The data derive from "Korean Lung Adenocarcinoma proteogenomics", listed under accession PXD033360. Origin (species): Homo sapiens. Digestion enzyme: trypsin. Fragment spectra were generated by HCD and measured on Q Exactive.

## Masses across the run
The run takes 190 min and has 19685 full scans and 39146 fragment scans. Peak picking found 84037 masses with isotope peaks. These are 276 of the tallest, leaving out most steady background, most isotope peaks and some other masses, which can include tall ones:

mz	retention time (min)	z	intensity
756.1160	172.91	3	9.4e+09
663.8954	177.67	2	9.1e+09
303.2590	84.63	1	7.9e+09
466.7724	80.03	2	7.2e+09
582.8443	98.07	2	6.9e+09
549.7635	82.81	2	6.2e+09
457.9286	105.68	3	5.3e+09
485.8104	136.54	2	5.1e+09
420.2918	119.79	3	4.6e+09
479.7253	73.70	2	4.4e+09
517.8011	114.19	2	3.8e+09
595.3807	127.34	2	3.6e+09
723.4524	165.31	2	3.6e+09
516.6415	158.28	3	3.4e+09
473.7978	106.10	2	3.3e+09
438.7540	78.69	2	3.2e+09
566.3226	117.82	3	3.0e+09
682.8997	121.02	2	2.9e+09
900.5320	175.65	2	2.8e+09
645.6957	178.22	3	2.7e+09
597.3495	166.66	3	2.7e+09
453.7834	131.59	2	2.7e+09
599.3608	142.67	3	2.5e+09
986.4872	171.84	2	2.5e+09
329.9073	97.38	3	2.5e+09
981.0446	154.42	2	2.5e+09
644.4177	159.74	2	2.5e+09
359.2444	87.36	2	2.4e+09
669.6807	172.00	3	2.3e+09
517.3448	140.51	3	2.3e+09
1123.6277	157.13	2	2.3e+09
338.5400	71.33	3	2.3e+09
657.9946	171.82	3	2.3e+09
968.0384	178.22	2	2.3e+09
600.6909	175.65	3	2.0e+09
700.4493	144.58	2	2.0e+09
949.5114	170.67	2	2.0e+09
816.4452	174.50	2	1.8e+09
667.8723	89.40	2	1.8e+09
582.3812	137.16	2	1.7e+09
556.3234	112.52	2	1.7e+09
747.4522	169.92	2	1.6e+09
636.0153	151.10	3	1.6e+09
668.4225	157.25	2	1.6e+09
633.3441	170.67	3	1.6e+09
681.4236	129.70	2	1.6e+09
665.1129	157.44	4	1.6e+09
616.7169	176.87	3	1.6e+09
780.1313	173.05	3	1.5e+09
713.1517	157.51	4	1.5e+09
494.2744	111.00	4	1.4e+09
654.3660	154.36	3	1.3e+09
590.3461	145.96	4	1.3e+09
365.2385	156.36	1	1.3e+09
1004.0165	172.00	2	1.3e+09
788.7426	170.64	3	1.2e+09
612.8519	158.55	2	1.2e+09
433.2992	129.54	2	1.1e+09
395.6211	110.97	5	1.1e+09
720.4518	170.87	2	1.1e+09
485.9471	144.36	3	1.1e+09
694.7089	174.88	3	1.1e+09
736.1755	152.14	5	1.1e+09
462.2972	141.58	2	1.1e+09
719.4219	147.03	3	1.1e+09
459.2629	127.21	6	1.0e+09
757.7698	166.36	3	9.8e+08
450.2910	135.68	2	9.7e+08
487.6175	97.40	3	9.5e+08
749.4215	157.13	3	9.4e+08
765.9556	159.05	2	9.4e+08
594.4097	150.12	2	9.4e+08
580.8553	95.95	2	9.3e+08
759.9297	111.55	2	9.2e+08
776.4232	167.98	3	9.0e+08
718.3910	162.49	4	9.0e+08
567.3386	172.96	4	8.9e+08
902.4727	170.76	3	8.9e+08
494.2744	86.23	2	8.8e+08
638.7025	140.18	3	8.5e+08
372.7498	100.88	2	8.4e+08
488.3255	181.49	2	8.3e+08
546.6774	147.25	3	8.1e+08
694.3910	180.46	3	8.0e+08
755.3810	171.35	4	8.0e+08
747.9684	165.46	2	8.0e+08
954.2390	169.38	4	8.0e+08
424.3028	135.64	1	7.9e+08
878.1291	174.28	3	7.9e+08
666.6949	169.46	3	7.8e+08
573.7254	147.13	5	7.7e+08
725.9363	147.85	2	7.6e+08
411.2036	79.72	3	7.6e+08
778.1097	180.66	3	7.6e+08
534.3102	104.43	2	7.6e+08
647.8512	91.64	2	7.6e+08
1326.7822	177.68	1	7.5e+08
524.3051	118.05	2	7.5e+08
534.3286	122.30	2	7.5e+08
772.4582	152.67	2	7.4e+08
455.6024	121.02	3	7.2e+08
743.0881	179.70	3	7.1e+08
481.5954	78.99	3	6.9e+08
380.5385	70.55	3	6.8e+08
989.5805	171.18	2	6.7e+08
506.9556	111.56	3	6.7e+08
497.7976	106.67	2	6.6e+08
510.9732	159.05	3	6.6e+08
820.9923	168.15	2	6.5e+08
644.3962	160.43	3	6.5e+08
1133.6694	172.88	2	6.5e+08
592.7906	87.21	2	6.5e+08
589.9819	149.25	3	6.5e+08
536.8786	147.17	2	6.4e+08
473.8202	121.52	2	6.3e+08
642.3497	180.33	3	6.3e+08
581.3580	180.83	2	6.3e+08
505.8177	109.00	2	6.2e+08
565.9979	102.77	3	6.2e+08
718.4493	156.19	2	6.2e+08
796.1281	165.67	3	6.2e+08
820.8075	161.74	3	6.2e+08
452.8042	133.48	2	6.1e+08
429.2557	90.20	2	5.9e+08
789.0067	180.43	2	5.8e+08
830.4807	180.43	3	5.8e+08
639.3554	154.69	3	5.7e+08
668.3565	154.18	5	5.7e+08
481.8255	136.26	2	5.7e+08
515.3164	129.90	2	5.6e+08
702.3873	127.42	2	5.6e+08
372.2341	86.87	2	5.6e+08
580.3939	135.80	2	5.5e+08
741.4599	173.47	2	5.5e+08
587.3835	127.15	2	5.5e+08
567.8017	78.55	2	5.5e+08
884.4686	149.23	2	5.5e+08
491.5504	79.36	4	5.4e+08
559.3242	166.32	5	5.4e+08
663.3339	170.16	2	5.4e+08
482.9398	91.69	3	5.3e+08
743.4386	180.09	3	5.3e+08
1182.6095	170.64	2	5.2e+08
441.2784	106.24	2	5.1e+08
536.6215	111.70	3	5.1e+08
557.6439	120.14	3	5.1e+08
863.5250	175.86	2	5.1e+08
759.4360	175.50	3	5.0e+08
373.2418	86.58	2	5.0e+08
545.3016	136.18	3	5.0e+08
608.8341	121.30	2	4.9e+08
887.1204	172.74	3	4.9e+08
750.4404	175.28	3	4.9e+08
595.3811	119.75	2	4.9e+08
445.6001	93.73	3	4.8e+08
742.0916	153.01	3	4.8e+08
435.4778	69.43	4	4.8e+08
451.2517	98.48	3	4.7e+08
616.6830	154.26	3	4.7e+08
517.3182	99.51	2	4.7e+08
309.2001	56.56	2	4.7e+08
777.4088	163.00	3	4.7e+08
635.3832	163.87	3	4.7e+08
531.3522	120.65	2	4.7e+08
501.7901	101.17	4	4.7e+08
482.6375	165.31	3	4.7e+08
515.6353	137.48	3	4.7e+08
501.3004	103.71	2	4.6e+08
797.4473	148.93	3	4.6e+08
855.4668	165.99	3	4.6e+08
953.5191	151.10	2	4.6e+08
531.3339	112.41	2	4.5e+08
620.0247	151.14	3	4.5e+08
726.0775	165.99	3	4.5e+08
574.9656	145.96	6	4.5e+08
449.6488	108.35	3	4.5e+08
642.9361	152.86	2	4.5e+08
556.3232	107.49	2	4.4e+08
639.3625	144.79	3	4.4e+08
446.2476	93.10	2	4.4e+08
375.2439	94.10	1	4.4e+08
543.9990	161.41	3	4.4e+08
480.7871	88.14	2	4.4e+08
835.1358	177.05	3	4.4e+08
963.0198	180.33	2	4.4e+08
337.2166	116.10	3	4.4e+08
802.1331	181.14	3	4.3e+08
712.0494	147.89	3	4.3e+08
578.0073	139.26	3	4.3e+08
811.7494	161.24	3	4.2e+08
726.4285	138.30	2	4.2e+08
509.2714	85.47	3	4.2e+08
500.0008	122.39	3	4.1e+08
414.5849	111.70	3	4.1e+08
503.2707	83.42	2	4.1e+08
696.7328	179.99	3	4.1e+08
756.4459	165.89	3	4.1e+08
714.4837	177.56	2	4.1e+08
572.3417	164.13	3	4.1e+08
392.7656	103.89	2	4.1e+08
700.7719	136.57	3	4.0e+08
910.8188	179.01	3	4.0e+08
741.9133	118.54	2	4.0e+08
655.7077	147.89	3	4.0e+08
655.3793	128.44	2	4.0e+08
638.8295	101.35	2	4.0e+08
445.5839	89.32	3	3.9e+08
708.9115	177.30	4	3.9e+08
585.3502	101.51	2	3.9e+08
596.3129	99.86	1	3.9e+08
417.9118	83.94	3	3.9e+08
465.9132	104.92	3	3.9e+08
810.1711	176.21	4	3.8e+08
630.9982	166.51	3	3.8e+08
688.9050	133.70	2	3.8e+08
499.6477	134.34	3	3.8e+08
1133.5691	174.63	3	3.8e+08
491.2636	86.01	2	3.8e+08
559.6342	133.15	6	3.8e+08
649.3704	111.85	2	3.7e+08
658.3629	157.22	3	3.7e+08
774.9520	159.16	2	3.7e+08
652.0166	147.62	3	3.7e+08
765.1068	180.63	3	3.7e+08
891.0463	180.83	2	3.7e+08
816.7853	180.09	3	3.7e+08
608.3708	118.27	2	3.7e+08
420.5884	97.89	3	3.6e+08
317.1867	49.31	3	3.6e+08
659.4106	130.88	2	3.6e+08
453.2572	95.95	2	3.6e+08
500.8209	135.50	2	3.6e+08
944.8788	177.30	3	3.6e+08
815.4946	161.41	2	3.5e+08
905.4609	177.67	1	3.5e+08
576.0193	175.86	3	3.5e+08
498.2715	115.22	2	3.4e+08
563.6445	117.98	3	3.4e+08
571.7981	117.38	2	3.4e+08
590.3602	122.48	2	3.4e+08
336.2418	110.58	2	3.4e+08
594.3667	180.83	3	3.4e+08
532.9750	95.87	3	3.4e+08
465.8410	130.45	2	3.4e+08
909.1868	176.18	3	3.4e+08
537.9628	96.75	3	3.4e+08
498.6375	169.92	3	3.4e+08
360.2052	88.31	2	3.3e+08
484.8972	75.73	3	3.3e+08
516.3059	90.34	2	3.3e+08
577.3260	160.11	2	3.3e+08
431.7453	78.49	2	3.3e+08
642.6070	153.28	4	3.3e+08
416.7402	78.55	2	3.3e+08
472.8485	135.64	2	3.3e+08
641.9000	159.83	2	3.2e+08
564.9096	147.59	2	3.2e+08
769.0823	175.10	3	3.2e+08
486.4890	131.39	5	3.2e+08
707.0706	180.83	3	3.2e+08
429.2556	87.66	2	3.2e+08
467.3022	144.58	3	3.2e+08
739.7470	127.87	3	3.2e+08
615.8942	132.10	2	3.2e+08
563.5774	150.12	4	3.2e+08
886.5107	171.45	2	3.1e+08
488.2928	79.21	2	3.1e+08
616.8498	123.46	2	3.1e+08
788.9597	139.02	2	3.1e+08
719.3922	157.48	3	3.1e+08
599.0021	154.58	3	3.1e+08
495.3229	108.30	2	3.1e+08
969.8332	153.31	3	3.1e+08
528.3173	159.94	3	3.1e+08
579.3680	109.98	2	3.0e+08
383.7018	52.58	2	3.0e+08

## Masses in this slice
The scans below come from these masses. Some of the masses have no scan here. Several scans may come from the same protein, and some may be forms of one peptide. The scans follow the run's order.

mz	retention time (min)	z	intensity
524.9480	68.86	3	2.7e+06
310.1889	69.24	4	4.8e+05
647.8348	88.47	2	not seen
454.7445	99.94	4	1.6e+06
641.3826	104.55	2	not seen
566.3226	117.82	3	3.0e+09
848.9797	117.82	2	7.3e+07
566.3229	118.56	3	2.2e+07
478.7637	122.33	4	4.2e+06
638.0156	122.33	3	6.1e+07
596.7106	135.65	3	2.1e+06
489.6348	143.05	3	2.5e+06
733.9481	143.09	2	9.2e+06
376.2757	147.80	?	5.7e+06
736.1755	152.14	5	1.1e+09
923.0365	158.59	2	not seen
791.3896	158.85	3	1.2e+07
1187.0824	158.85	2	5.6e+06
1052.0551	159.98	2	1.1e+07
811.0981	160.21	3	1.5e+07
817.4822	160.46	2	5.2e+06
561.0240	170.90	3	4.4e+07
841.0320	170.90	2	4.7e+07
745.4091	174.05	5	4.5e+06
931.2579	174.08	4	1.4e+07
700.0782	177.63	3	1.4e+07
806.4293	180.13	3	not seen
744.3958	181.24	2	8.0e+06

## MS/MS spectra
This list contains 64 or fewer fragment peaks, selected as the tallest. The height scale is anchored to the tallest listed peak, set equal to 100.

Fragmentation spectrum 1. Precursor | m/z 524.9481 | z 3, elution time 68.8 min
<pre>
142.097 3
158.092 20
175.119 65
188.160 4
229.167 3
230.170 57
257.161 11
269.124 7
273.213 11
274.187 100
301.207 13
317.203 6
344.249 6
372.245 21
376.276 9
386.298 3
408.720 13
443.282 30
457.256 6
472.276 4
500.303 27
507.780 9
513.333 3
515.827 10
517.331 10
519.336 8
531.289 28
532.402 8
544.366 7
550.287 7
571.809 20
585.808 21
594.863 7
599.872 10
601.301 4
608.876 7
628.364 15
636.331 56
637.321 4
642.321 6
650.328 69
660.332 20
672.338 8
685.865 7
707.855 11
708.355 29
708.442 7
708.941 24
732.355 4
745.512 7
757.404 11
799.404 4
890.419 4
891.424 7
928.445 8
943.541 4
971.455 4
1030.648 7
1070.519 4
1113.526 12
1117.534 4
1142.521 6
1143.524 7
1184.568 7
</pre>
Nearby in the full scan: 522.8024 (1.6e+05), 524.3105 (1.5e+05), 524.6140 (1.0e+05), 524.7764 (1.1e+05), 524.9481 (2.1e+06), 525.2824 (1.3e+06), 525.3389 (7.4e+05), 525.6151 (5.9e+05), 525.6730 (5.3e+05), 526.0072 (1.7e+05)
Annotated peaks: y1 +R 175.119, y2 +V 274.187, y5 +GAE 531.289, y6 +E 660.332, y7++ +R 408.720, y11++ 601.301, b1 +[TMT6plex]-A 301.207, b2 +A 372.245, b3 +A 443.282, b4 +G 500.303, b5 +Q 628.364, b6 +E 757.404, b7++ +R 457.256, b9++ +EG 550.287, b10++ +A 585.808, b11++ +E 650.328, y1-NH3 158.092, y2-NH3 257.161, y6-H2O 642.321, y7-NH3 799.404, y8-NH3 928.445, y10-NH3 1113.526, y11-NH3 1184.568, a1 273.213, a2 344.249, cleaved tag 230.170
Candidate: [TMT6plex]-AAAGQEREGAEVR
Confidence in the match: very strong
Next best: none in contention

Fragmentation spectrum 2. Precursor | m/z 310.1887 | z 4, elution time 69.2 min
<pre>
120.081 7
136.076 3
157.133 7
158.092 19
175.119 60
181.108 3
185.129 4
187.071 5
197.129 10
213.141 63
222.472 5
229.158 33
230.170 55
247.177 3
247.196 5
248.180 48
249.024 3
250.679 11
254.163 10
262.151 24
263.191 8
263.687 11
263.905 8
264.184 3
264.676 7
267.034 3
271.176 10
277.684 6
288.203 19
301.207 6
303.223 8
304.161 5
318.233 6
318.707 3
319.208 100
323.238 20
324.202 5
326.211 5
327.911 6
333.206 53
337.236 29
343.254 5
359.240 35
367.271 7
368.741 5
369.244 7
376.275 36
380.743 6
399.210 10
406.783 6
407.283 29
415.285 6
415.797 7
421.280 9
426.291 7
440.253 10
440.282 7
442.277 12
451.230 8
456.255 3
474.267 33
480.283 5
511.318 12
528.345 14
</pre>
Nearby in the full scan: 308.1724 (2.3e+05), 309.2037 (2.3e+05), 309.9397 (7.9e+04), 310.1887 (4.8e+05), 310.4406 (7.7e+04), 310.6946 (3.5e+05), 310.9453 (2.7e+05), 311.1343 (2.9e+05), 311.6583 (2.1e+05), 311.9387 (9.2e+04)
Annotated peaks: y1 +R 175.119, y2 +L 288.203, y3 +A 359.240, y4 +D 474.267, b1 +[TMT6plex]-A 301.207, b2++ +R 229.158, b3 +A 528.345, b3++ 264.676, b4++ +H 333.206, b4+++ 222.472, b6++ +VD 440.253, y1-NH3 158.092, y2-NH3 271.176, y4-H2O 456.255, b2-NH3 440.282, b3-NH3 511.318, b4-H2O++ 324.202, cleaved tag 230.170
Candidate: [TMT6plex]-ARAHVDALR
Confidence in the match: very strong
Next best: none in contention

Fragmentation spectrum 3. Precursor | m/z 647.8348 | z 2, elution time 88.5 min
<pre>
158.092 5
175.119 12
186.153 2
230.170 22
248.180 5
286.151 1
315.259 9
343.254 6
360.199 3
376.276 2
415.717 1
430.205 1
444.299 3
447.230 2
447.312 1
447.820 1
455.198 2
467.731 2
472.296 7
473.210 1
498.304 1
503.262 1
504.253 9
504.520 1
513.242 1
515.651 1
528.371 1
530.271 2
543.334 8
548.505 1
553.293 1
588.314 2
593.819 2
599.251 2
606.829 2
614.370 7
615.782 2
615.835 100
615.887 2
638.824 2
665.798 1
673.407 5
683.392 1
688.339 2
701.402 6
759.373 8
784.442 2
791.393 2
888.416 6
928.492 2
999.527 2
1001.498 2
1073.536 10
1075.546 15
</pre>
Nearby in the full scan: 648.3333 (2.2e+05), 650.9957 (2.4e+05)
Annotated peaks: y1 +R 175.119, y4 +GAG 360.199, y5 +S 447.230, b1 +[TMT6plex]-I 343.254, b2 +E 472.296, b3 +A 543.334, b4 +A 614.370, b5 +S 701.402, y1-NH3 158.092, y3-NH3 286.151, y5-NH3 430.205, y6-CH4SO 530.271, y8-CH4SO 688.339, y9-CH4SO 759.373, y10-CH4SO 888.416, b5-H2O 683.392, b6-CH4SO 784.442, b8-CH4SO 928.492, b9-CH4SO 999.527, a1 315.259, a2 444.299, a5 673.407, precursor-CH4SO++ 615.835, precursor-H2O++ 638.824, cleaved tag 230.170
Candidate: [TMT6plex]-IEAASM[Oxidation]SGAGR
Confidence in the match: very strong
Next best: none in contention

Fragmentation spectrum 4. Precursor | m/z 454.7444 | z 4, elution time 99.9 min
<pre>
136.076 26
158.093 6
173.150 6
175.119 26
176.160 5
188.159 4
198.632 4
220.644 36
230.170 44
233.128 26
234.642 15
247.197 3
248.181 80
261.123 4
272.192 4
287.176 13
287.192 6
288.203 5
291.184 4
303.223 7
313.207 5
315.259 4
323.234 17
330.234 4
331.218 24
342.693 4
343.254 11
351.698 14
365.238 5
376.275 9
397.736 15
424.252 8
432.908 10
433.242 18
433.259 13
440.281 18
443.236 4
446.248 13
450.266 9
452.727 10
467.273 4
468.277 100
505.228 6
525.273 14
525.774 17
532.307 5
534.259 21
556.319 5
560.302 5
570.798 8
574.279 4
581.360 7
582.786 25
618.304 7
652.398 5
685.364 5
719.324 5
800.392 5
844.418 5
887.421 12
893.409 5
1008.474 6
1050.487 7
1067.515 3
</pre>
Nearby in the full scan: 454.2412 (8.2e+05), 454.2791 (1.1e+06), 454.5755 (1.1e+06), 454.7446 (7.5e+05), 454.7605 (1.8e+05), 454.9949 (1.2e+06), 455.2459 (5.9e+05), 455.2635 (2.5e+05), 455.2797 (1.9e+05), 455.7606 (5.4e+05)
Annotated peaks: y1 +R 175.119, y4++ +LRQ[Deamidated] 287.176, y5++ +E 351.698, y7++ +SD 452.727, y8 +Y 1067.515, y8++ 534.259, y9++ +P 582.786, y10++ +A 618.304, b1 +[TMT6plex]-T 331.218, b2 +H 468.277, b2++ 234.642, b3 +L 581.360, b3++ 291.184, b4 +A 652.398, y1-NH3 158.093, y3-NH3 443.236, y4-NH3 556.319, y5-NH3 685.364, y5-H2O++ 342.693, y6-NH3 800.392, y7-NH3 887.421, y8-NH3 1050.487, b2-H2O 450.266, a1 303.223, a2 440.281, PY-CO internal 233.128, PY internal 261.123, immonium Y 136.076, cleaved tag 230.170
Candidate: [TMT6plex]-THLAPYSDELRQ[Deamidated]R
Confidence in the match: very strong
Next best: none in contention

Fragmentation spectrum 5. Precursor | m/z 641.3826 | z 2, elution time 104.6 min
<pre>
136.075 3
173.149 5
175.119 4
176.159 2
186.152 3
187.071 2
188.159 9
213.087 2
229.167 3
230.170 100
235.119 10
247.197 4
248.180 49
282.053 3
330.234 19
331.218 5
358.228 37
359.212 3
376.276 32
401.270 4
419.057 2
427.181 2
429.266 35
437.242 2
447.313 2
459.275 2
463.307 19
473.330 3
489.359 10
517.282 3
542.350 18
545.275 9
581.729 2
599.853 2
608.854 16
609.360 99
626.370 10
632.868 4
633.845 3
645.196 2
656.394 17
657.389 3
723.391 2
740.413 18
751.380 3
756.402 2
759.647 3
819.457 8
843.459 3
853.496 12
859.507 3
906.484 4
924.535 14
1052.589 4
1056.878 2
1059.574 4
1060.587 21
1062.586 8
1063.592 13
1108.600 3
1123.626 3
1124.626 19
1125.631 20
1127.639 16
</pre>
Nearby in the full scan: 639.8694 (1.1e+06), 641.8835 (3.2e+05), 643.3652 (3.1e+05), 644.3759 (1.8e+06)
Annotated peaks: y1 +K[TMT6plex] 376.276, y2 +S 463.307, y3 +Y 626.370, y4 +N 740.413, y5 +I 853.496, y6 +A 924.535, b1 +[TMT6plex]-Q 358.228, b2 +A 429.266, b3 +I 542.350, b4 +N 656.394, b5 +Y 819.457, b6 +S 906.484, y4-NH3 723.391, a1 330.234, a2 401.270, precursor-NH3++ 632.868, immonium Y 136.075, cleaved tag 230.170
Candidate: [TMT6plex]-QAINYSK[TMT6plex]
Confidence in the match: very strong
Next best: none in contention

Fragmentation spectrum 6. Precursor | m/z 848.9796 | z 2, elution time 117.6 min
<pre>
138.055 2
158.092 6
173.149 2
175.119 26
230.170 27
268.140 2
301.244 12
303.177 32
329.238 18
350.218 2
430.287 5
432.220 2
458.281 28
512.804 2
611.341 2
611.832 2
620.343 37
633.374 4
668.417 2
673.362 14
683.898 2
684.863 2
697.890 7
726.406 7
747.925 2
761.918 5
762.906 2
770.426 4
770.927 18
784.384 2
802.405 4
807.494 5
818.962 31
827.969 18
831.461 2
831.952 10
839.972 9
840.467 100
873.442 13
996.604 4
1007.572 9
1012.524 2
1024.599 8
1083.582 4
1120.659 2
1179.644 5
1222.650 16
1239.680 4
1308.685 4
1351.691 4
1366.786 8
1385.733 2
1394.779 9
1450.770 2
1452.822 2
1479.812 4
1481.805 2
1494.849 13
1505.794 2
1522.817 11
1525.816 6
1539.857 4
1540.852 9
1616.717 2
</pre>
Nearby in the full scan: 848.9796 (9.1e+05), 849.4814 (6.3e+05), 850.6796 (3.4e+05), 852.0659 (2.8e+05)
Annotated peaks: y1 +R 175.119, y3 +GA 303.177, y4 +E 432.220, y6 +LQ 673.362, y7 +E 802.405, y8 +A 873.442, y11 +PLR 1239.680, y11++ 620.343, y12++ +E 684.863, b1 +[TMT6plex]-V 329.238, b2 +E 458.281, b4 +PL 668.417, b7 +RAE 1024.599, b7++ 512.804, b9++ +LQ 633.374, b10 +E 1394.779, b10++ 697.890, b11++ +G 726.406, b12++ +A 761.918, y1-NH3 158.092, y9-NH3 1012.524, y11-NH3 1222.650, y11-H2O++ 611.341, y11-NH3++ 611.832, y12-NH3 1351.691, b5-NH3 807.494, b7-NH3 1007.572, b8-NH3 1120.659, a1 301.244, a2 430.287, a7 996.604, a10 1366.786, precursor-H2O++ 839.972, precursor-NH3++ 840.467, cleaved tag 230.170
Candidate: [TMT6plex]-VEPLRAELQEGAR
Confidence in the match: very strong
Next best: none in contention

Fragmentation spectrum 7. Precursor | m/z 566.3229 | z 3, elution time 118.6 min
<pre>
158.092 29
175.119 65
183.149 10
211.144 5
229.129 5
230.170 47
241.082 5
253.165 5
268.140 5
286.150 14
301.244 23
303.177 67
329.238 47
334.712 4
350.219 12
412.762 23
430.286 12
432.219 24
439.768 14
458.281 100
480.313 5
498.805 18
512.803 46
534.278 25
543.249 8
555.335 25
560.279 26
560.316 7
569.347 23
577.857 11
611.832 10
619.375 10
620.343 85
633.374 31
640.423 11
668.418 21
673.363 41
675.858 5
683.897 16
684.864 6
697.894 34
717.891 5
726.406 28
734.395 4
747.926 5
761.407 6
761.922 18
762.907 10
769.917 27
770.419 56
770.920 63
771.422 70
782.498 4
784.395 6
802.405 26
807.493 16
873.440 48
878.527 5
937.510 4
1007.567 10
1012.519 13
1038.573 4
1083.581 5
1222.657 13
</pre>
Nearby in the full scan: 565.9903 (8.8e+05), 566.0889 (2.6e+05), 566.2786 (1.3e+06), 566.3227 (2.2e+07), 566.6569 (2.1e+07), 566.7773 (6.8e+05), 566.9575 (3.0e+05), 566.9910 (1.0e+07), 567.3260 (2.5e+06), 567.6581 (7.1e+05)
Same neutral mass as scan 6, in a different charge state. The peaks in common include that scan's y1, y3, y4, y6, y7, y8, y11++ and y12++.
Annotated peaks: y1 +R 175.119, y3 +GA 303.177, y4 +E 432.219, y5 +Q 560.279, y6 +L 673.363, y7 +E 802.405, y8 +A 873.440, y11++ +PLR 620.343, y12++ +E 684.864, b1 +[TMT6plex]-V 329.238, b2 +E 458.281, b3 +P 555.335, b4 +L 668.418, b5++ +R 412.762, b7++ +AE 512.803, b8++ +L 569.347, b9++ +Q 633.374, b10++ +E 697.894, b11++ +G 726.406, b12++ +A 761.922, y1-NH3 158.092, y2-NH3 229.129, y3-NH3 286.150, y5-NH3 543.249, y7-H2O 784.395, y9-NH3 1012.519, y11-NH3 1222.657, y11-NH3++ 611.832, y12-H2O++ 675.858, b5-NH3 807.493, b6-NH3 878.527, b6-NH3++ 439.768, b7-NH3 1007.567, b11-NH3++ 717.891, a1 301.244, a2 430.286, a4 640.423, precursor-H2O+++ 560.316, PL-CO internal 183.149, PL internal 211.144, cleaved tag 230.170
Candidate: [TMT6plex]-VEPLRAELQEGAR
Confidence in the match: very strong
Next best: none in contention

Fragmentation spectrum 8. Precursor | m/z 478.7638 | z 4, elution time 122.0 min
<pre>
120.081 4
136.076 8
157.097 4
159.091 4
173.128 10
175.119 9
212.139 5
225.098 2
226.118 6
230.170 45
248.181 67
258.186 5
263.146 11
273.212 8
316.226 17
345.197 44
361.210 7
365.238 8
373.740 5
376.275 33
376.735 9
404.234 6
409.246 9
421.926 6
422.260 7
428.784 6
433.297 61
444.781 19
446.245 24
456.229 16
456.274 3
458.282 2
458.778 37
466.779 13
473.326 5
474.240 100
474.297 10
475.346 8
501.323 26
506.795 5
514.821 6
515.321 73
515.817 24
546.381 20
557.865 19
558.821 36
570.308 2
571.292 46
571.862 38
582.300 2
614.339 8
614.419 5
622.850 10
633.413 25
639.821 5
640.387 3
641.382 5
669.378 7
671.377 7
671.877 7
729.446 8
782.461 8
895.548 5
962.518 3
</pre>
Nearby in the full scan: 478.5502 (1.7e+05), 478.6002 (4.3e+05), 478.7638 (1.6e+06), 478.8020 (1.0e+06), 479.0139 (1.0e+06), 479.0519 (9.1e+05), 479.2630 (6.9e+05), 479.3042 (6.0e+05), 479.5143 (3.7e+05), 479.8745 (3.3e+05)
Annotated peaks: y1 +K[TMT6plex] 376.275, y2 +V 475.346, y3++ +R 316.226, y4++ +D 373.740, y5++ +W 466.779, y7++ +SP 558.821, y8++ +Q 622.850, y9++ +P 671.377, b1 +[TMT6plex]-D 345.197, b2 +E 474.240, b3 +P 571.292, y3-NH3 614.419, y4-NH3 729.446, y6-NH3++ 506.795, y8-NH3++ 614.339, b2-H2O 456.229, a2 446.245, immonium W 159.091, cleaved tag 230.170, y9++ 13C 671.877
Candidate: [TMT6plex]-DEPPQSPWDRVK[TMT6plex]
Confidence in the match: very strong
Next best: none in contention

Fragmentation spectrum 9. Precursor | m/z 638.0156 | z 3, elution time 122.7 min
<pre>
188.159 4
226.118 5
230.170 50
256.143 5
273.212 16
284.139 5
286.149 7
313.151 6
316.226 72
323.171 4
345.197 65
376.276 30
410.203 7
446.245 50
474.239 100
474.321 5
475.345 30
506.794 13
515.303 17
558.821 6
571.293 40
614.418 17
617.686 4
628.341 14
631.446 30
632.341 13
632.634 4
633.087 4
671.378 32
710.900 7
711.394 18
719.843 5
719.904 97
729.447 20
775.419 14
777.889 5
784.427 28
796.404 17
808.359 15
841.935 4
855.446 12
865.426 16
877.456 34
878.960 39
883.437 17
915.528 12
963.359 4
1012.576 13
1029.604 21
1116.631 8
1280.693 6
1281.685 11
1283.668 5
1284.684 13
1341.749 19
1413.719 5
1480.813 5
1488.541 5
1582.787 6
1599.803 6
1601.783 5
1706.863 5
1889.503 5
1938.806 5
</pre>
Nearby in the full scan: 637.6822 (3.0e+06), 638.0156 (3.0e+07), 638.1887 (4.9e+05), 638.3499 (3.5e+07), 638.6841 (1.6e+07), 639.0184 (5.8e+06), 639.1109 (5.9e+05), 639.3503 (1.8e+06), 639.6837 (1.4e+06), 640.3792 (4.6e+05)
Same neutral mass as scan 8, in a different charge state. The peaks in common include that scan's b1, b2, b3, y1, y2, y3++, y7++ and y9++.
Annotated peaks: y1 +K[TMT6plex] 376.276, y2 +V 475.345, y3 +R 631.446, y3++ 316.226, y6 +PWD 1029.604, y6++ 515.303, y7 +S 1116.631, y7++ 558.821, y9 +PQ 1341.749, y9++ 671.378, y10++ +P 719.904, y11++ +E 784.427, b1 +[TMT6plex]-D 345.197, b2 +E 474.239, b3 +P 571.293, b5 +PQ 796.404, b6 +S 883.437, y3-NH3 614.418, y4-NH3 729.447, y5-NH3 915.528, y6-NH3 1012.576, y6-NH3++ 506.794, y10-H2O++ 710.900, y10-NH3++ 711.394, y11-H2O++ 775.419, b6-H2O 865.426, a2 446.245, a6 855.446, precursor-NH3+++ 632.341, PQ internal 226.118, PW-CO internal 256.143, PW internal 284.139, PQS internal 313.151, PPQ internal 323.171, PPQS internal 410.203, cleaved tag 230.170
Candidate: [TMT6plex]-DEPPQSPWDRVK[TMT6plex]
Confidence in the match: very strong
Next best: none in contention

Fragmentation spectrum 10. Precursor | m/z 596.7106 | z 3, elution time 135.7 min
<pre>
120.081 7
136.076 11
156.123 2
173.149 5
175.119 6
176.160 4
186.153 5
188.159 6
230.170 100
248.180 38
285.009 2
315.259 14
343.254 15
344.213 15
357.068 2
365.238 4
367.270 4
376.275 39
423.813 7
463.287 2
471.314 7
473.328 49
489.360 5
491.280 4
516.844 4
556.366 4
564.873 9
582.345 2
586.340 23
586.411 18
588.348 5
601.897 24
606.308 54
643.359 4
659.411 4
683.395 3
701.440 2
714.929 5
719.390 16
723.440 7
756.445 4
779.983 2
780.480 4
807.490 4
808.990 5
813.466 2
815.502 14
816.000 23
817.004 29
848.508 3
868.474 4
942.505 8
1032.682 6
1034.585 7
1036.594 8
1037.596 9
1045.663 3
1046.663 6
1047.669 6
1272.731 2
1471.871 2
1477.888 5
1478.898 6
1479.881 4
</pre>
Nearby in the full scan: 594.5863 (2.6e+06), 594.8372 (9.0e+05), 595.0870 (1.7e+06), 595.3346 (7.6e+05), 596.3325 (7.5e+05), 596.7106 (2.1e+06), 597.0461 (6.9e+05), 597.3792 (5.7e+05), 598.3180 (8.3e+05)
Annotated peaks: y1 +K[TMT6plex] 376.275, y2++ +K[TMT6plex] 367.270, y3++ +L 423.813, y5 +GE 1032.682, y5++ 516.844, y7++ +GL 601.897, y8++ +D 659.411, y9++ +Q 723.440, b1 +[TMT6plex]-I 343.254, b2 +Q 471.314, b3 +D 586.340, b4 +G 643.359, b5 +L 756.445, b6 +G 813.466, b7 +E 942.505, y6-NH3++ 564.873, y9-NH3++ 714.929, a1 315.259, cleaved tag 230.170
Candidate: [TMT6plex]-IQDGLGELK[TMT6plex]K[TMT6plex]
Confidence in the match: very strong
Next best: none in contention

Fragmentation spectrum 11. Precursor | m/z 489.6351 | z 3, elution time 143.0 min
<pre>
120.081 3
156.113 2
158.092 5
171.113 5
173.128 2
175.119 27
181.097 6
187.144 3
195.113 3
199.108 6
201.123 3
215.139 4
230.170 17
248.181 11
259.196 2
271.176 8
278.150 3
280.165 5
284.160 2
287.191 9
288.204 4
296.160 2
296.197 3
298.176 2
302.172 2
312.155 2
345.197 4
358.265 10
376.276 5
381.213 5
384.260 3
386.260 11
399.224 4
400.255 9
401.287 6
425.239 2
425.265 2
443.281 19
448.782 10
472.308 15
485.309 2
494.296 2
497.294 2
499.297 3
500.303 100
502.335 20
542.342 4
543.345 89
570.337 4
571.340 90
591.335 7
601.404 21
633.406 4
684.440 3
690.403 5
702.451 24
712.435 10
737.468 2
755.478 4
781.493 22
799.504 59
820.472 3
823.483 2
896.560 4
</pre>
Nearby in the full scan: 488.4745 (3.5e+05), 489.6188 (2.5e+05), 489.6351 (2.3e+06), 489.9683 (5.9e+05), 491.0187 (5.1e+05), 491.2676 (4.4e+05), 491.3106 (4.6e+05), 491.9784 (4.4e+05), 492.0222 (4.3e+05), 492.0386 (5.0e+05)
Annotated peaks: y1 +R 175.119, y2 +L 288.204, y3 +L 401.287, y4 +T 502.335, y5 +V 601.404, y6 +T 702.451, y7 +P 799.504, y7++ 400.255, y8 +P 896.560, y8++ 448.782, b1 +[TMT6plex]-G 287.191, b2 +V 386.260, b3 +G 443.281, b4 +G 500.303, b5 +A 571.340, y1-NH3 158.092, y2-NH3 271.176, y3-NH3 384.260, y4-NH3 485.309, y6-H2O 684.440, y7-H2O 781.493, a1 259.196, a2 358.265, a4 472.308, a5 543.345, PT-CO internal 171.113, TV-CO internal 173.128, PT-H2O internal 181.097, TL-CO internal 187.144, PP internal 195.113, PT internal 199.108, TV internal 201.123, TL internal 215.139, PPT-H2O internal 278.150, PTV-H2O internal 280.165, TVT-H2O internal 284.160, PPT internal 296.160, PTV internal 298.176, TVT internal 302.172, PTVT internal 399.224, cleaved tag 230.170
Candidate: [TMT6plex]-GVGGAPPTVTLLR
Confidence in the match: very strong
Next best: none in contention

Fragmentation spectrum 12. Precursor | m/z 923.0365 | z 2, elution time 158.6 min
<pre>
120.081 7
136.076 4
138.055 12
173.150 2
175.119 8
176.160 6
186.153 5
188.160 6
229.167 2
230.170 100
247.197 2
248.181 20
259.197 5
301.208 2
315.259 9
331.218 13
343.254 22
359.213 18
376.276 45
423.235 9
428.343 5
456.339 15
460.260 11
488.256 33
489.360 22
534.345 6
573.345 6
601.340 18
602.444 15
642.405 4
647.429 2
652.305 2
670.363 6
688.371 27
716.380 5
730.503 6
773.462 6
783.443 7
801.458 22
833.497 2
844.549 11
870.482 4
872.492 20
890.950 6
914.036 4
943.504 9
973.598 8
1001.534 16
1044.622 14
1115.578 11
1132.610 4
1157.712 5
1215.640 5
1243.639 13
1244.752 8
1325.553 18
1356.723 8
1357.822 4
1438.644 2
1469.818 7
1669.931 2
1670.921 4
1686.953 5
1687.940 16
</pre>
Annotated peaks: y1 +K[TMT6plex] 376.276, y2 +L 489.360, y3 +L 602.444, y4 +Q 730.503, y5 +N 844.549, y7 +AE 1044.622, y8 +L 1157.712, y9 +S 1244.752, y10 +L 1357.822, b1 +[TMT6plex]-E 359.213, b2 +E 488.256, b3 +L 601.340, b4 +S 688.371, b5 +L 801.458, b6 +A 872.492, b7 +E 1001.534, b8 +N 1115.578, b9 +Q 1243.639, b10 +L 1356.723, b11 +L 1469.818, b4-H2O 670.363, b5-H2O 783.443, a1 331.218, a2 460.260, a3 573.345, a5 773.462, a9 1215.640, precursor-H2O++ 914.036, cleaved tag 230.170
Candidate: [TMT6plex]-EELSLAENQLLK[TMT6plex]
Confidence in the match: very strong
Next best: none in contention

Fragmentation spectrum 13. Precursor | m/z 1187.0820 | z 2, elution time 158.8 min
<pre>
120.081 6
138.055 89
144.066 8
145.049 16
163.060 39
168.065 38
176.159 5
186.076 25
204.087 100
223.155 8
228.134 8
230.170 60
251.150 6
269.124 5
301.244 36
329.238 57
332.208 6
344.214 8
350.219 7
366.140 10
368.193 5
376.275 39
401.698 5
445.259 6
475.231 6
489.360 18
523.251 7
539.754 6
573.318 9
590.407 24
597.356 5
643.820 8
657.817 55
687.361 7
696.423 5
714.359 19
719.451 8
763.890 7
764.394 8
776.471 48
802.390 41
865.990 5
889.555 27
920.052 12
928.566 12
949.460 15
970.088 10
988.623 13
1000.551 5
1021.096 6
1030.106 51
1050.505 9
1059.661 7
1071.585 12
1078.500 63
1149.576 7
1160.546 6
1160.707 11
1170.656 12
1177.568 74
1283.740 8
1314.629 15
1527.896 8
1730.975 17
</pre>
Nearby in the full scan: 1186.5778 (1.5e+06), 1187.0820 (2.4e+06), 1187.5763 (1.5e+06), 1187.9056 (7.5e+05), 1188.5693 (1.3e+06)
Annotated peaks: b1 +[TMT6plex]-N 344.214, b2 +T 445.259, b3 +Q 573.318, b4 +N 687.361, b5 +D 802.390, b6 +F 949.460, b7 +E 1078.500, b8 +V 1177.568, b9 +H 1314.629, b9++ 657.817, b10++ +I 714.359, b11++ +V 763.890, b8-NH3 1160.546, a7 1050.505, a8 1149.576, VHI internal 350.219, immonium F 120.081, cleaved tag 230.170, b11++ 13C 764.394
Candidate: [TMT6plex]-NTQNDFEVHIVQVENDEI at M+1
Confidence in the match: very strong
Next best: none in contention

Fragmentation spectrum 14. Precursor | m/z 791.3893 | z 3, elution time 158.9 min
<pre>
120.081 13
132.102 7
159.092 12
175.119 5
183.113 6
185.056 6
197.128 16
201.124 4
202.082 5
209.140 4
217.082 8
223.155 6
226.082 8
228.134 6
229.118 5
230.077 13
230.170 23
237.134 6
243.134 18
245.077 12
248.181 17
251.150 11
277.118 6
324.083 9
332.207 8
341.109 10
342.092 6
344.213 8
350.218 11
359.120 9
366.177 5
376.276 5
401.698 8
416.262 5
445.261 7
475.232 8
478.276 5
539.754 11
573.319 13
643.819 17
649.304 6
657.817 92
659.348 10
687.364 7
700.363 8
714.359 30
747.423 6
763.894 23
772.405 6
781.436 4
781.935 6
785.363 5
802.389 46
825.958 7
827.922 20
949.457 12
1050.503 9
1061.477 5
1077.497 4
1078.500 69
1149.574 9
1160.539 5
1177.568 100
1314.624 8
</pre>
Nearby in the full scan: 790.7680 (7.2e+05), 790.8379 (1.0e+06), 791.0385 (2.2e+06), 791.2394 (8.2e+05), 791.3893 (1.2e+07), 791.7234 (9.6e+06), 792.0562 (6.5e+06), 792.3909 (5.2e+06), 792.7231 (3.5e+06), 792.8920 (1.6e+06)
Annotated peaks: y1 +I 132.102, b1 +[TMT6plex]-N 344.213, b2 +T 445.261, b3 +Q 573.319, b4 +N 687.364, b5 +D 802.389, b6 +F 949.457, b7 +E 1078.500, b8 +V 1177.568, b9 +H 1314.624, b9++ 657.817, b10++ +I 714.359, b11++ +V 763.894, b12++ +Q 827.922, y2-H2O 243.134, b5-NH3 785.363, b7-NH3 1061.477, b8-NH3 1160.539, b9-NH3++ 649.304, a7 1050.503, a8 1149.574, EV-CO internal 201.124, ND-CO internal 202.082, VH-CO internal 209.140, DE-CO internal 217.082, HI-CO internal 223.155, VQ internal 228.134, EV internal 229.118, ND internal 230.077, VH internal 237.134, DE internal 245.077, HI internal 251.150, FE internal 277.118, END-H2O internal 341.109, VHI internal 350.218, END internal 359.120, EVH internal 366.177, HIVQ internal 478.276, immonium F 120.081, cleaved tag 230.170
Candidate: [TMT6plex]-NTQNDFEVHIVQVENDEI
Confidence in the match: very strong
Next best: none in contention

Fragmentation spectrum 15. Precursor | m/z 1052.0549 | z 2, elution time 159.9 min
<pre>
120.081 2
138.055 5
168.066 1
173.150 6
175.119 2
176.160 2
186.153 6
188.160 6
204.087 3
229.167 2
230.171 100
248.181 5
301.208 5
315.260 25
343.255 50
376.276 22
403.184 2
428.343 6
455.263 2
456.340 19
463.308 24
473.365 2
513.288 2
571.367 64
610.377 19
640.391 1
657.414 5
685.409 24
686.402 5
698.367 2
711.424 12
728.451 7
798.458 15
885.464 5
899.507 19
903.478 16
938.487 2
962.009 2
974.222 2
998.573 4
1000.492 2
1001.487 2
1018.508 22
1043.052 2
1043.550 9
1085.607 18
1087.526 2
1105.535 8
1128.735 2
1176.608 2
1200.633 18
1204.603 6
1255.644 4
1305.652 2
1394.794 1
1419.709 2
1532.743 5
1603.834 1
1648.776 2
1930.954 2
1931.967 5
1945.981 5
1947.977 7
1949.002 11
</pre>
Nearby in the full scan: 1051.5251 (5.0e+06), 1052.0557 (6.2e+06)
Annotated peaks: y1 +K[TMT6plex] 376.276, y2 +S 463.308, y3 +F 610.377, y4 +T 711.424, y5 +S 798.458, y6 +T 899.507, y7 +V 998.573, y8 +S 1085.607, y9 +D 1200.633, y11 +NW[Dioxidation] 1532.743, b1 +[TMT6plex]-L 343.255, b2 +L 456.340, b3 +D 571.367, b4 +N 685.409, b5 +W[Dioxidation] 903.478, b6 +D 1018.508, b7 +S 1105.535, b8 +V 1204.603, b9 +T 1305.652, b5-H2O 885.464, b6-H2O 1000.492, b6-NH3 1001.487, b7-H2O 1087.526, a1 315.260, a2 428.343, a4 657.414, a8 1176.608, precursor-H2O++ 1043.052, precursor-NH3++ 1043.550, DSVT internal 403.184, immonium F 120.081, cleaved tag 230.171
Candidate: [TMT6plex]-LLDNW[Dioxidation]DSVTSTFSK[TMT6plex]
Confidence in the match: strong
Next best: none in contention

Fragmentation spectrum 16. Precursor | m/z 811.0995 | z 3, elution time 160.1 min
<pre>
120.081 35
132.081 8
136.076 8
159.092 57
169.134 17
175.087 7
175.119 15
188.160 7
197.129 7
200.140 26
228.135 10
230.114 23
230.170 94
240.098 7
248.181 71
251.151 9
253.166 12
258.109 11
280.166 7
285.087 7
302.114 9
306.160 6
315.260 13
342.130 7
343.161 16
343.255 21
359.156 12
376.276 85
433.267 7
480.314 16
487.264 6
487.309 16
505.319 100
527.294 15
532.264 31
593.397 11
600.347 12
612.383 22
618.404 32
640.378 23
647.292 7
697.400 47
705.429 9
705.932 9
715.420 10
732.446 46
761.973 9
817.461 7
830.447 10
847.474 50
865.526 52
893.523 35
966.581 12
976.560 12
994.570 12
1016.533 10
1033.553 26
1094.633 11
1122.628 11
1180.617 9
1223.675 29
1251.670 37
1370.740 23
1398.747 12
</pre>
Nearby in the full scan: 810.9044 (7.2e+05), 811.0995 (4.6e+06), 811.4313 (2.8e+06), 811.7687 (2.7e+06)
Annotated peaks: y1 +K[TMT6plex] 376.276, y2 +E 505.319, y2++ 253.166, y3 +L 618.404, y4 +N 732.446, y5 +D 847.474, y6 +W 1033.553, y7 +F 1180.617, b4 527.294, b5 +L 640.378, b6 +G 697.400, b8 +PV 893.523, b9 +T 994.570, b10 +Q 1122.628, b11 +E 1251.670, b12 +F 1398.747, y2-H2O 487.309, y4-NH3 715.420, y5-NH3 830.447, y6-NH3 1016.533, b9-H2O 976.560, a5 612.383, a8 865.526, a9 966.581, a10 1094.633, a11 1223.675, a12 1370.740, PV-CO internal 169.134, PV internal 197.129, NL-CO internal 200.140, NL internal 228.135, TQ internal 230.114, EQ-H2O internal 240.098, EQ internal 258.109, WD internal 302.114, DNL internal 343.161, TQE internal 359.156, immonium F 120.081, immonium W 159.092, cleaved tag 230.170
Candidate: LREQLGPVTQEFWDNLEK[TMT6plex]
Confidence in the match: very strong
Next best: none in contention

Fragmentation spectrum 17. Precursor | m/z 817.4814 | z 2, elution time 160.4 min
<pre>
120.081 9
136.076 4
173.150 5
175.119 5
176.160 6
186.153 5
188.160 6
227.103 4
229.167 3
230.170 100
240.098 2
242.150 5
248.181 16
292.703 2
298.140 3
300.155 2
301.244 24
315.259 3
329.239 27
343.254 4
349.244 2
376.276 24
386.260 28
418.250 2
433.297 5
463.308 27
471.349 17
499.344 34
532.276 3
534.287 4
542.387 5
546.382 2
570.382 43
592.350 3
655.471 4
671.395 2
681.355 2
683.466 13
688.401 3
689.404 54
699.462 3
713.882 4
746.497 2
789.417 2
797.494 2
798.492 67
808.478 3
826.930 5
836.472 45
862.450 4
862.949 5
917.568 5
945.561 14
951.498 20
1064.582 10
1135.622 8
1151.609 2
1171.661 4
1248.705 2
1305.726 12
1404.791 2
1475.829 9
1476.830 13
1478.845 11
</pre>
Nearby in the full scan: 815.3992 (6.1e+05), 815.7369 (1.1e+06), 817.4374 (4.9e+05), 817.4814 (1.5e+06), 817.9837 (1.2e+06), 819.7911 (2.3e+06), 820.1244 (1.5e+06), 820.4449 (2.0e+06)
Annotated peaks: y1 +K[TMT6plex] 376.276, y2 +S 463.308, y3 +E 592.350, y4 +P 689.404, y5 +F 836.472, y6 +D 951.498, y7 +I 1064.582, y8 +A 1135.622, y9 +L 1248.705, y10 +G 1305.726, b1 +[TMT6plex]-V 329.239, b2 +G 386.260, b3 +L 499.344, b4 +A 570.382, b5 +I 683.466, b6 +D 798.492, b7 +F 945.561, b9 +PE 1171.661, y4-H2O 671.395, a1 301.244, a3 471.349, a4 542.387, a5 655.471, a7 917.568, precursor-H2O++ 808.478, PE internal 227.103, GLA internal 242.150, AID internal 300.155, immonium F 120.081, cleaved tag 230.170
Candidate: [TMT6plex]-VGLAIDFPESK[TMT6plex]
Confidence in the match: very strong
Next best: none in contention

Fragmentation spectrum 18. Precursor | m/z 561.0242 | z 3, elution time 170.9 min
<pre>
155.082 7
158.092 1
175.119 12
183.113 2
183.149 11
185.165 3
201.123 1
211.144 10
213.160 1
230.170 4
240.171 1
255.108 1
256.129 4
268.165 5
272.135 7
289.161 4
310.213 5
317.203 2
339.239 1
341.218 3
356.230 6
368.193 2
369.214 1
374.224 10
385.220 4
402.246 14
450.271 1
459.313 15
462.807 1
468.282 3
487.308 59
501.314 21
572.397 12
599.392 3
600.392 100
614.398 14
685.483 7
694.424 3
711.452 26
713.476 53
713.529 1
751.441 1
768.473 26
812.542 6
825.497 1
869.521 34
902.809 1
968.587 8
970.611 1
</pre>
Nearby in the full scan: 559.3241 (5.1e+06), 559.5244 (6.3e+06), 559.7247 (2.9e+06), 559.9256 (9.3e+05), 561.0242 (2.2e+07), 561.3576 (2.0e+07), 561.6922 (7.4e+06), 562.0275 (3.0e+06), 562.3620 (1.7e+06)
Annotated peaks: y1 +R 175.119, y2 +N 289.161, y3 +L 402.246, y4 +V 501.314, y5 +L 614.398, y6 +P 711.452, y6++ 356.230, y7 +G 768.473, y8 +T 869.521, y9 +V 968.587, b1 +[TMT6plex]-S 317.203, b2 +G 374.224, b3 +L 487.308, b4 +L 600.392, b5 +L 713.476, b6 +V 812.542, b8 +TG 970.611, y1-NH3 158.092, y2-NH3 272.135, y3-NH3 385.220, y6-NH3 694.424, y7-NH3 751.441, a3 459.313, a4 572.397, a5 685.483, GP internal 155.082, VT-H2O internal 183.113, PL-CO internal 183.149, LV-CO internal 185.165, VT internal 201.123, PL internal 211.144, LV internal 213.160, TGP internal 256.129, GPL internal 268.165, PLV internal 310.213, TGPL internal 369.214, cleaved tag 230.170
Candidate: [TMT6plex]-SGLLLVTGPLVLNR
Confidence in the match: very strong
Next best: none in contention

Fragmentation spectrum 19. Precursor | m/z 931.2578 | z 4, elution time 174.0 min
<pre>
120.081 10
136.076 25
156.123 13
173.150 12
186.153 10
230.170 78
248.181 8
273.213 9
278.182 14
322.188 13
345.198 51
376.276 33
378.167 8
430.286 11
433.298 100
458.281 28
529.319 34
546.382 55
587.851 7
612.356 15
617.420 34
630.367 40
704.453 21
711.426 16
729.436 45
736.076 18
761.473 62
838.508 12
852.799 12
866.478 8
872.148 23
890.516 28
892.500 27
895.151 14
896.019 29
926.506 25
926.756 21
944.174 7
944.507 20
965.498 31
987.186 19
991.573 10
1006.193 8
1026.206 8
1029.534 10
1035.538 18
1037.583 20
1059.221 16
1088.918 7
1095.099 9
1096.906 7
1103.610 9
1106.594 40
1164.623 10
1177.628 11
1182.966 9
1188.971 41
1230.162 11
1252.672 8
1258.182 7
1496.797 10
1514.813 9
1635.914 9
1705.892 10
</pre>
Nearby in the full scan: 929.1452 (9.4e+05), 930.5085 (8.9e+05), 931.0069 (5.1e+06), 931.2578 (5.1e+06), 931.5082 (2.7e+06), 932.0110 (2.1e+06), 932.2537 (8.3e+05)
Annotated peaks: y1 +K[TMT6plex] 376.276, y2 +G 433.298, y3 +L 546.382, y4 +A 617.420, y5 +S 704.453, y6 +G 761.473, y7 +E 890.516, y8 +F 1037.583, y10 +SQ 1252.672, y12 +YV 1514.813, y16++ 965.498, y19++ +LK[TMT6plex]D 1258.182, y20+++ +V 872.148, b1 +[TMT6plex]-D 345.198, b2 +L 458.281, b3 +A 529.319, b4 +T 630.367, b5 +V 729.436, b6 +Y 892.500, b7 +V 991.573, b8 +D 1106.594, b11++ +VLK[TMT6plex] 838.508, b12++ +D 896.019, b16++ 1103.610, b16+++ 736.076, b20+++ 895.151, b21+++ +F 944.174, b22+++ +E 987.186, b23+++ +G 1006.193, y12-H2O 1496.797, b4-H2O 612.356, b5-H2O 711.426, b16-NH3++ 1095.099, a2 430.286, precursor-NH3++++ 926.506, YVD internal 378.167, immonium F 120.081, immonium Y 136.076, cleaved tag 230.170, precursor-NH3++++ 13C 926.756, b21+++ 13C 944.507
Candidate: [TMT6plex]-DLATVYVDVLK[TMT6plex]DSGRDYVSQFEGSALGK[TMT6plex] at M+2
Confidence in the match: very strong
Next best: none in contention

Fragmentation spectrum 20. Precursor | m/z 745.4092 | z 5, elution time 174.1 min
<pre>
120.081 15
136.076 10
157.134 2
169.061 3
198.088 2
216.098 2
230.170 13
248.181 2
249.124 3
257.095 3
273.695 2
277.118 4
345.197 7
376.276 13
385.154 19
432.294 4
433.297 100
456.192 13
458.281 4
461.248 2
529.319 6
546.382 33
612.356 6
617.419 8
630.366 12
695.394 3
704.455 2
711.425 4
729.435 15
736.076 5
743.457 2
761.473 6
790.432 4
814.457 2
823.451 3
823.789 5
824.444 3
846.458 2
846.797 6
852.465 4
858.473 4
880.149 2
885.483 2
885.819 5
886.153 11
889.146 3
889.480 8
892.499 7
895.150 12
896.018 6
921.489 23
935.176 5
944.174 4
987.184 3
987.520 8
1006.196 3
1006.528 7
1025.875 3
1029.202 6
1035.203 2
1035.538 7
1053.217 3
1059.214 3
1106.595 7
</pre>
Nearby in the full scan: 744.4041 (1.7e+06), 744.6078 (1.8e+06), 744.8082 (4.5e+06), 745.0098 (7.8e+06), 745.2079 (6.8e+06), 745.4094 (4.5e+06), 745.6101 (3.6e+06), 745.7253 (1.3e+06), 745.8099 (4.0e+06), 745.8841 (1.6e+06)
Annotated peaks: y1 +K[TMT6plex] 376.276, y2 +G 433.297, y3 +L 546.382, y3++ 273.695, y4 +A 617.419, y5 +S 704.455, y6 +G 761.473, b1 +[TMT6plex]-D 345.197, b2 +L 458.281, b3 +A 529.319, b4 +T 630.366, b5 +V 729.435, b6 +Y 892.499, b8 +VD 1106.595, b12++ 896.018, b16+++ 736.076, b17+++ +Y 790.432, b18+++ +V 823.451, b19+++ +S 852.465, b20+++ +Q 895.150, b21+++ +F 944.174, b22+++ +E 987.184, b23+++ +G 1006.196, b24+++ +S 1035.203, y6-H2O 743.457, b4-H2O 612.356, b5-H2O 711.425, SQ-H2O internal 198.088, SQ internal 216.098, FE-CO internal 249.124, FE internal 277.118, immonium F 120.081, immonium Y 136.076, cleaved tag 230.170, b18+++ 13C 823.789, b22+++ 13C 987.520, b23+++ 13C 1006.528, b24+++ 13C 1035.538
Candidate: [TMT6plex]-DLATVYVDVLK[TMT6plex]DSGRDYVSQFEGSALGK[TMT6plex] at M+3
Confidence in the match: very strong
Next best: none in contention

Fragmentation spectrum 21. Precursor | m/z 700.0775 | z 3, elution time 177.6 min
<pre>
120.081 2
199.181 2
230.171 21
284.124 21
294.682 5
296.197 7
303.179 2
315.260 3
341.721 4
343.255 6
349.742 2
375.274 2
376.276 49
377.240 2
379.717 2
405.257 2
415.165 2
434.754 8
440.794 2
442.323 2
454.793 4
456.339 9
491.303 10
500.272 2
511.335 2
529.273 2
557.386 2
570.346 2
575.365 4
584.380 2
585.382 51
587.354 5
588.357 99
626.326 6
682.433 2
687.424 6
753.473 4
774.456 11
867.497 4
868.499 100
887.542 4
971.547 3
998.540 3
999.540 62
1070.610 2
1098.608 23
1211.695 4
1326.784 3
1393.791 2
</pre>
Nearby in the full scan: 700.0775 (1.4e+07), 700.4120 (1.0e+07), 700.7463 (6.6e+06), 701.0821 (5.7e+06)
Annotated peaks: y1 +K[TMT6plex] 376.276, y2 +D 491.303, y3 +P 588.357, y3++ 294.682, y4 +V 687.424, y5 +S 774.456, y6 +L 887.542, b1 +[TMT6plex]-L 343.255, b2 +L 456.339, b3 +E 585.382, b4 +P 682.433, b5 +A 753.473, b6 +D 868.499, b7 +M 999.540, b8 +V 1098.608, b9 +L 1211.695, y3-H2O 570.346, b11-H2O 1393.791, a1 315.260, a3 557.386, a7 971.547, a8 1070.610, PAD internal 284.124, PADM internal 415.165, cleaved tag 230.171
Candidate: [TMT6plex]-LLEPADMVLLSVPDK[TMT6plex]
Confidence in the match: very strong
Next best: none in contention

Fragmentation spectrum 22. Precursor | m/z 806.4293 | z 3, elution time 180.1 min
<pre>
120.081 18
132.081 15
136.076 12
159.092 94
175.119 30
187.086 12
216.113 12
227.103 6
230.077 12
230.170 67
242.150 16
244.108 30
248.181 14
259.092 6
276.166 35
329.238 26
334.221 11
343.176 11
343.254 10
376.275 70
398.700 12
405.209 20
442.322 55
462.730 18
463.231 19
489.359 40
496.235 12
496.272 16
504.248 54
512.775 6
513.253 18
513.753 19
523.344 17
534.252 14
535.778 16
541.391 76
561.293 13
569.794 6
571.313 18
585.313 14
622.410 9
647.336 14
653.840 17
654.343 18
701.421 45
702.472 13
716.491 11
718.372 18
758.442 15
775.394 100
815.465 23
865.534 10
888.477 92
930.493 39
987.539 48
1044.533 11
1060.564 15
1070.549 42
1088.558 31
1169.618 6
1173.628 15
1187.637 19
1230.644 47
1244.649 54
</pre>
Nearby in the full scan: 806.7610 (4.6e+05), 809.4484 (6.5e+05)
Annotated peaks: y1 +R 175.119, y2 +T 276.166, y3 +E 405.209, y4 +E 534.252, y5 +L 647.336, y6 +A 718.372, y7 +G 775.394, y8 +L 888.477, y9 +V 987.539, y10 +W 1173.628, y11 +G 1230.644, b1 +[TMT6plex]-V 329.238, b2 +L 442.322, b3 +V 541.391, b4 +C[Carbamidomethyl] 701.421, b5 +G 758.442, b6 +G 815.465, b7 +D 930.493, b9 +GT 1088.558, b10 +V 1187.637, b11 +G 1244.649, b9-H2O 1070.549, b10-H2O 1169.618, a9 1060.564, GW-CO internal 216.113, GGD internal 230.077, LGA internal 242.150, GW internal 244.108, EE internal 259.092, VGW internal 343.176, immonium W 159.092, cleaved tag 230.170
Candidate: [TMT6plex]-VLVC[Carbamidomethyl]GGDGTVGWVLGALEETR
Confidence in the match: very strong
Next best: none in contention

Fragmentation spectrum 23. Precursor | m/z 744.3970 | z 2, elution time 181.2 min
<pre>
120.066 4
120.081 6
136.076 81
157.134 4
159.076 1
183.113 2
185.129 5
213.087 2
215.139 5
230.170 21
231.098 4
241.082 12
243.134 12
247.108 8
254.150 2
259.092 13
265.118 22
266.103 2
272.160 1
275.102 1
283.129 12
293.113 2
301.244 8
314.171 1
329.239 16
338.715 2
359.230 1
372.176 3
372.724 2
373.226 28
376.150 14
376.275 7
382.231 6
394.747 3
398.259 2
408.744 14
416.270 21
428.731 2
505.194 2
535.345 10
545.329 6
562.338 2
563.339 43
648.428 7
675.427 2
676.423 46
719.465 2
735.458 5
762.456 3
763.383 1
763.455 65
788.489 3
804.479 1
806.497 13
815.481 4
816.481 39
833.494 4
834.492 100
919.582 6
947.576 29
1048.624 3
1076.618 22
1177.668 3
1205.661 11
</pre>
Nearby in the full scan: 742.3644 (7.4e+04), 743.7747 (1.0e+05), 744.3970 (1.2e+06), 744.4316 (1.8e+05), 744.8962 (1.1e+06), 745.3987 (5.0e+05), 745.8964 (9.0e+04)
Annotated peaks: y1 +T 120.066, y2 +Y 283.129, b1 +[TMT6plex]-V 329.239, b2 +S 416.270, b3 +F 563.339, b4 +L 676.423, b5 +S 763.455, b6 +A 834.492, b7 +L 947.576, b8 +E 1076.618, b9 +E 1205.661, y2-H2O 265.118, b2-H2O 398.259, b3-H2O 545.329, b6-H2O 816.481, a1 301.244, a3 535.345, a4 648.428, a5 735.458, a6 806.497, a7 919.582, a8 1048.624, a9 1177.668, AL-CO internal 157.134, SA internal 159.076, AL internal 185.129, LE-CO internal 215.139, EE-CO internal 231.098, EE-H2O internal 241.082, LE internal 243.134, LSA-H2O internal 254.150, EE internal 259.092, LSA internal 272.160, EY-H2O internal 275.102, EY internal 293.113, ALE internal 314.171, LEE internal 372.176, immonium F 120.081, immonium Y 136.076, cleaved tag 230.170
Candidate: [TMT6plex]-VSFLSALEEYT
Confidence in the match: very strong
Next best: none in contention

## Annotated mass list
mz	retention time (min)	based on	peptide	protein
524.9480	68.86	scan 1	[TMT6plex]-AAAGQEREGAEVR	EHBP1L1
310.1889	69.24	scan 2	[TMT6plex]-ARAHVDALR	APOA1
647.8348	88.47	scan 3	[TMT6plex]-IEAASM[Oxidation]SGAGR	LRP1
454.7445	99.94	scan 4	[TMT6plex]-THLAPYSDELRQ[Deamidated]R	APOA1
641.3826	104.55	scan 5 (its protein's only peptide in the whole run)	[TMT6plex]-QAINYSK[TMT6plex]	ZNF451 (rests on one peptide)
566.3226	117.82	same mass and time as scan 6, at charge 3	[TMT6plex]-VEPLRAELQEGAR	APOA1
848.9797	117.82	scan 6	[TMT6plex]-VEPLRAELQEGAR	APOA1
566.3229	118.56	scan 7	[TMT6plex]-VEPLRAELQEGAR	APOA1
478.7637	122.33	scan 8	[TMT6plex]-DEPPQSPWDRVK[TMT6plex]	APOA1
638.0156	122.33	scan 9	[TMT6plex]-DEPPQSPWDRVK[TMT6plex]	APOA1
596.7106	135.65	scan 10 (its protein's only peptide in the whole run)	[TMT6plex]-IQDGLGELK[TMT6plex]K[TMT6plex]	CUL1 (rests on one peptide)
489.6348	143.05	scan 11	[TMT6plex]-GVGGAPPTVTLLR	LRP1
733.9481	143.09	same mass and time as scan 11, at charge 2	[TMT6plex]-GVGGAPPTVTLLR	LRP1
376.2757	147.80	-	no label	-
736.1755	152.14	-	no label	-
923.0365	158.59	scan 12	[TMT6plex]-EELSLAENQLLK[TMT6plex]	OGN
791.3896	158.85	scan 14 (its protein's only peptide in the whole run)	[TMT6plex]-NTQNDFEVHIVQVENDEI	CGREF1 (rests on one peptide)
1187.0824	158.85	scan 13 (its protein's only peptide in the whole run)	[TMT6plex]-NTQNDFEVHIVQVENDEI at M+1	CGREF1 (rests on one peptide)
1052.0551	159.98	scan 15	[TMT6plex]-LLDNW[Dioxidation]DSVTSTFSK[TMT6plex]	APOA1
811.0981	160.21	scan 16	LREQLGPVTQEFWDNLEK[TMT6plex]	APOA1
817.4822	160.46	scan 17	[TMT6plex]-VGLAIDFPESK[TMT6plex]	LRP1
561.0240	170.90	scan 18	[TMT6plex]-SGLLLVTGPLVLNR	RPL6
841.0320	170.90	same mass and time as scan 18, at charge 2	[TMT6plex]-SGLLLVTGPLVLNR	RPL6
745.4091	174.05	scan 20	[TMT6plex]-DLATVYVDVLK[TMT6plex]DSGRDYVSQFEGSALGK[TMT6plex] at M+3	APOA1
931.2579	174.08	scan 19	[TMT6plex]-DLATVYVDVLK[TMT6plex]DSGRDYVSQFEGSALGK[TMT6plex] at M+2	APOA1
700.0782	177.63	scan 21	[TMT6plex]-LLEPADMVLLSVPDK[TMT6plex]	EHBP1L1
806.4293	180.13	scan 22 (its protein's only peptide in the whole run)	[TMT6plex]-VLVC[Carbamidomethyl]GGDGTVGWVLGALEETR	DGKQ (rests on one peptide)
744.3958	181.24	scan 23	[TMT6plex]-VSFLSALEEYT	APOA1

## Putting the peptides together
- Scans 1 and 21: 2 peptides of EH domain-binding protein 1-like protein 1 (EHBP1L1, Q8N3D4). These scans cover residues 500-512 and 1113-1127 of its 1523 residues.
- Scans 2, 4, 6, 7, 8, 9, 15, 16, 19, 20 and 23: 8 peptides of Apolipoprotein A-I (APOA1, P02647). These scans cover residues 25-64, 70-101, 143-155, 176-197 and 251-261 of its 267 residues.
- Scans 3, 11 and 17: 3 peptides of Prolow-density lipoprotein receptor-related protein 1 (LRP1, Q07954). These scans cover residues 771-783, 1413-1423 and 1745-1755 of its 4544 residues.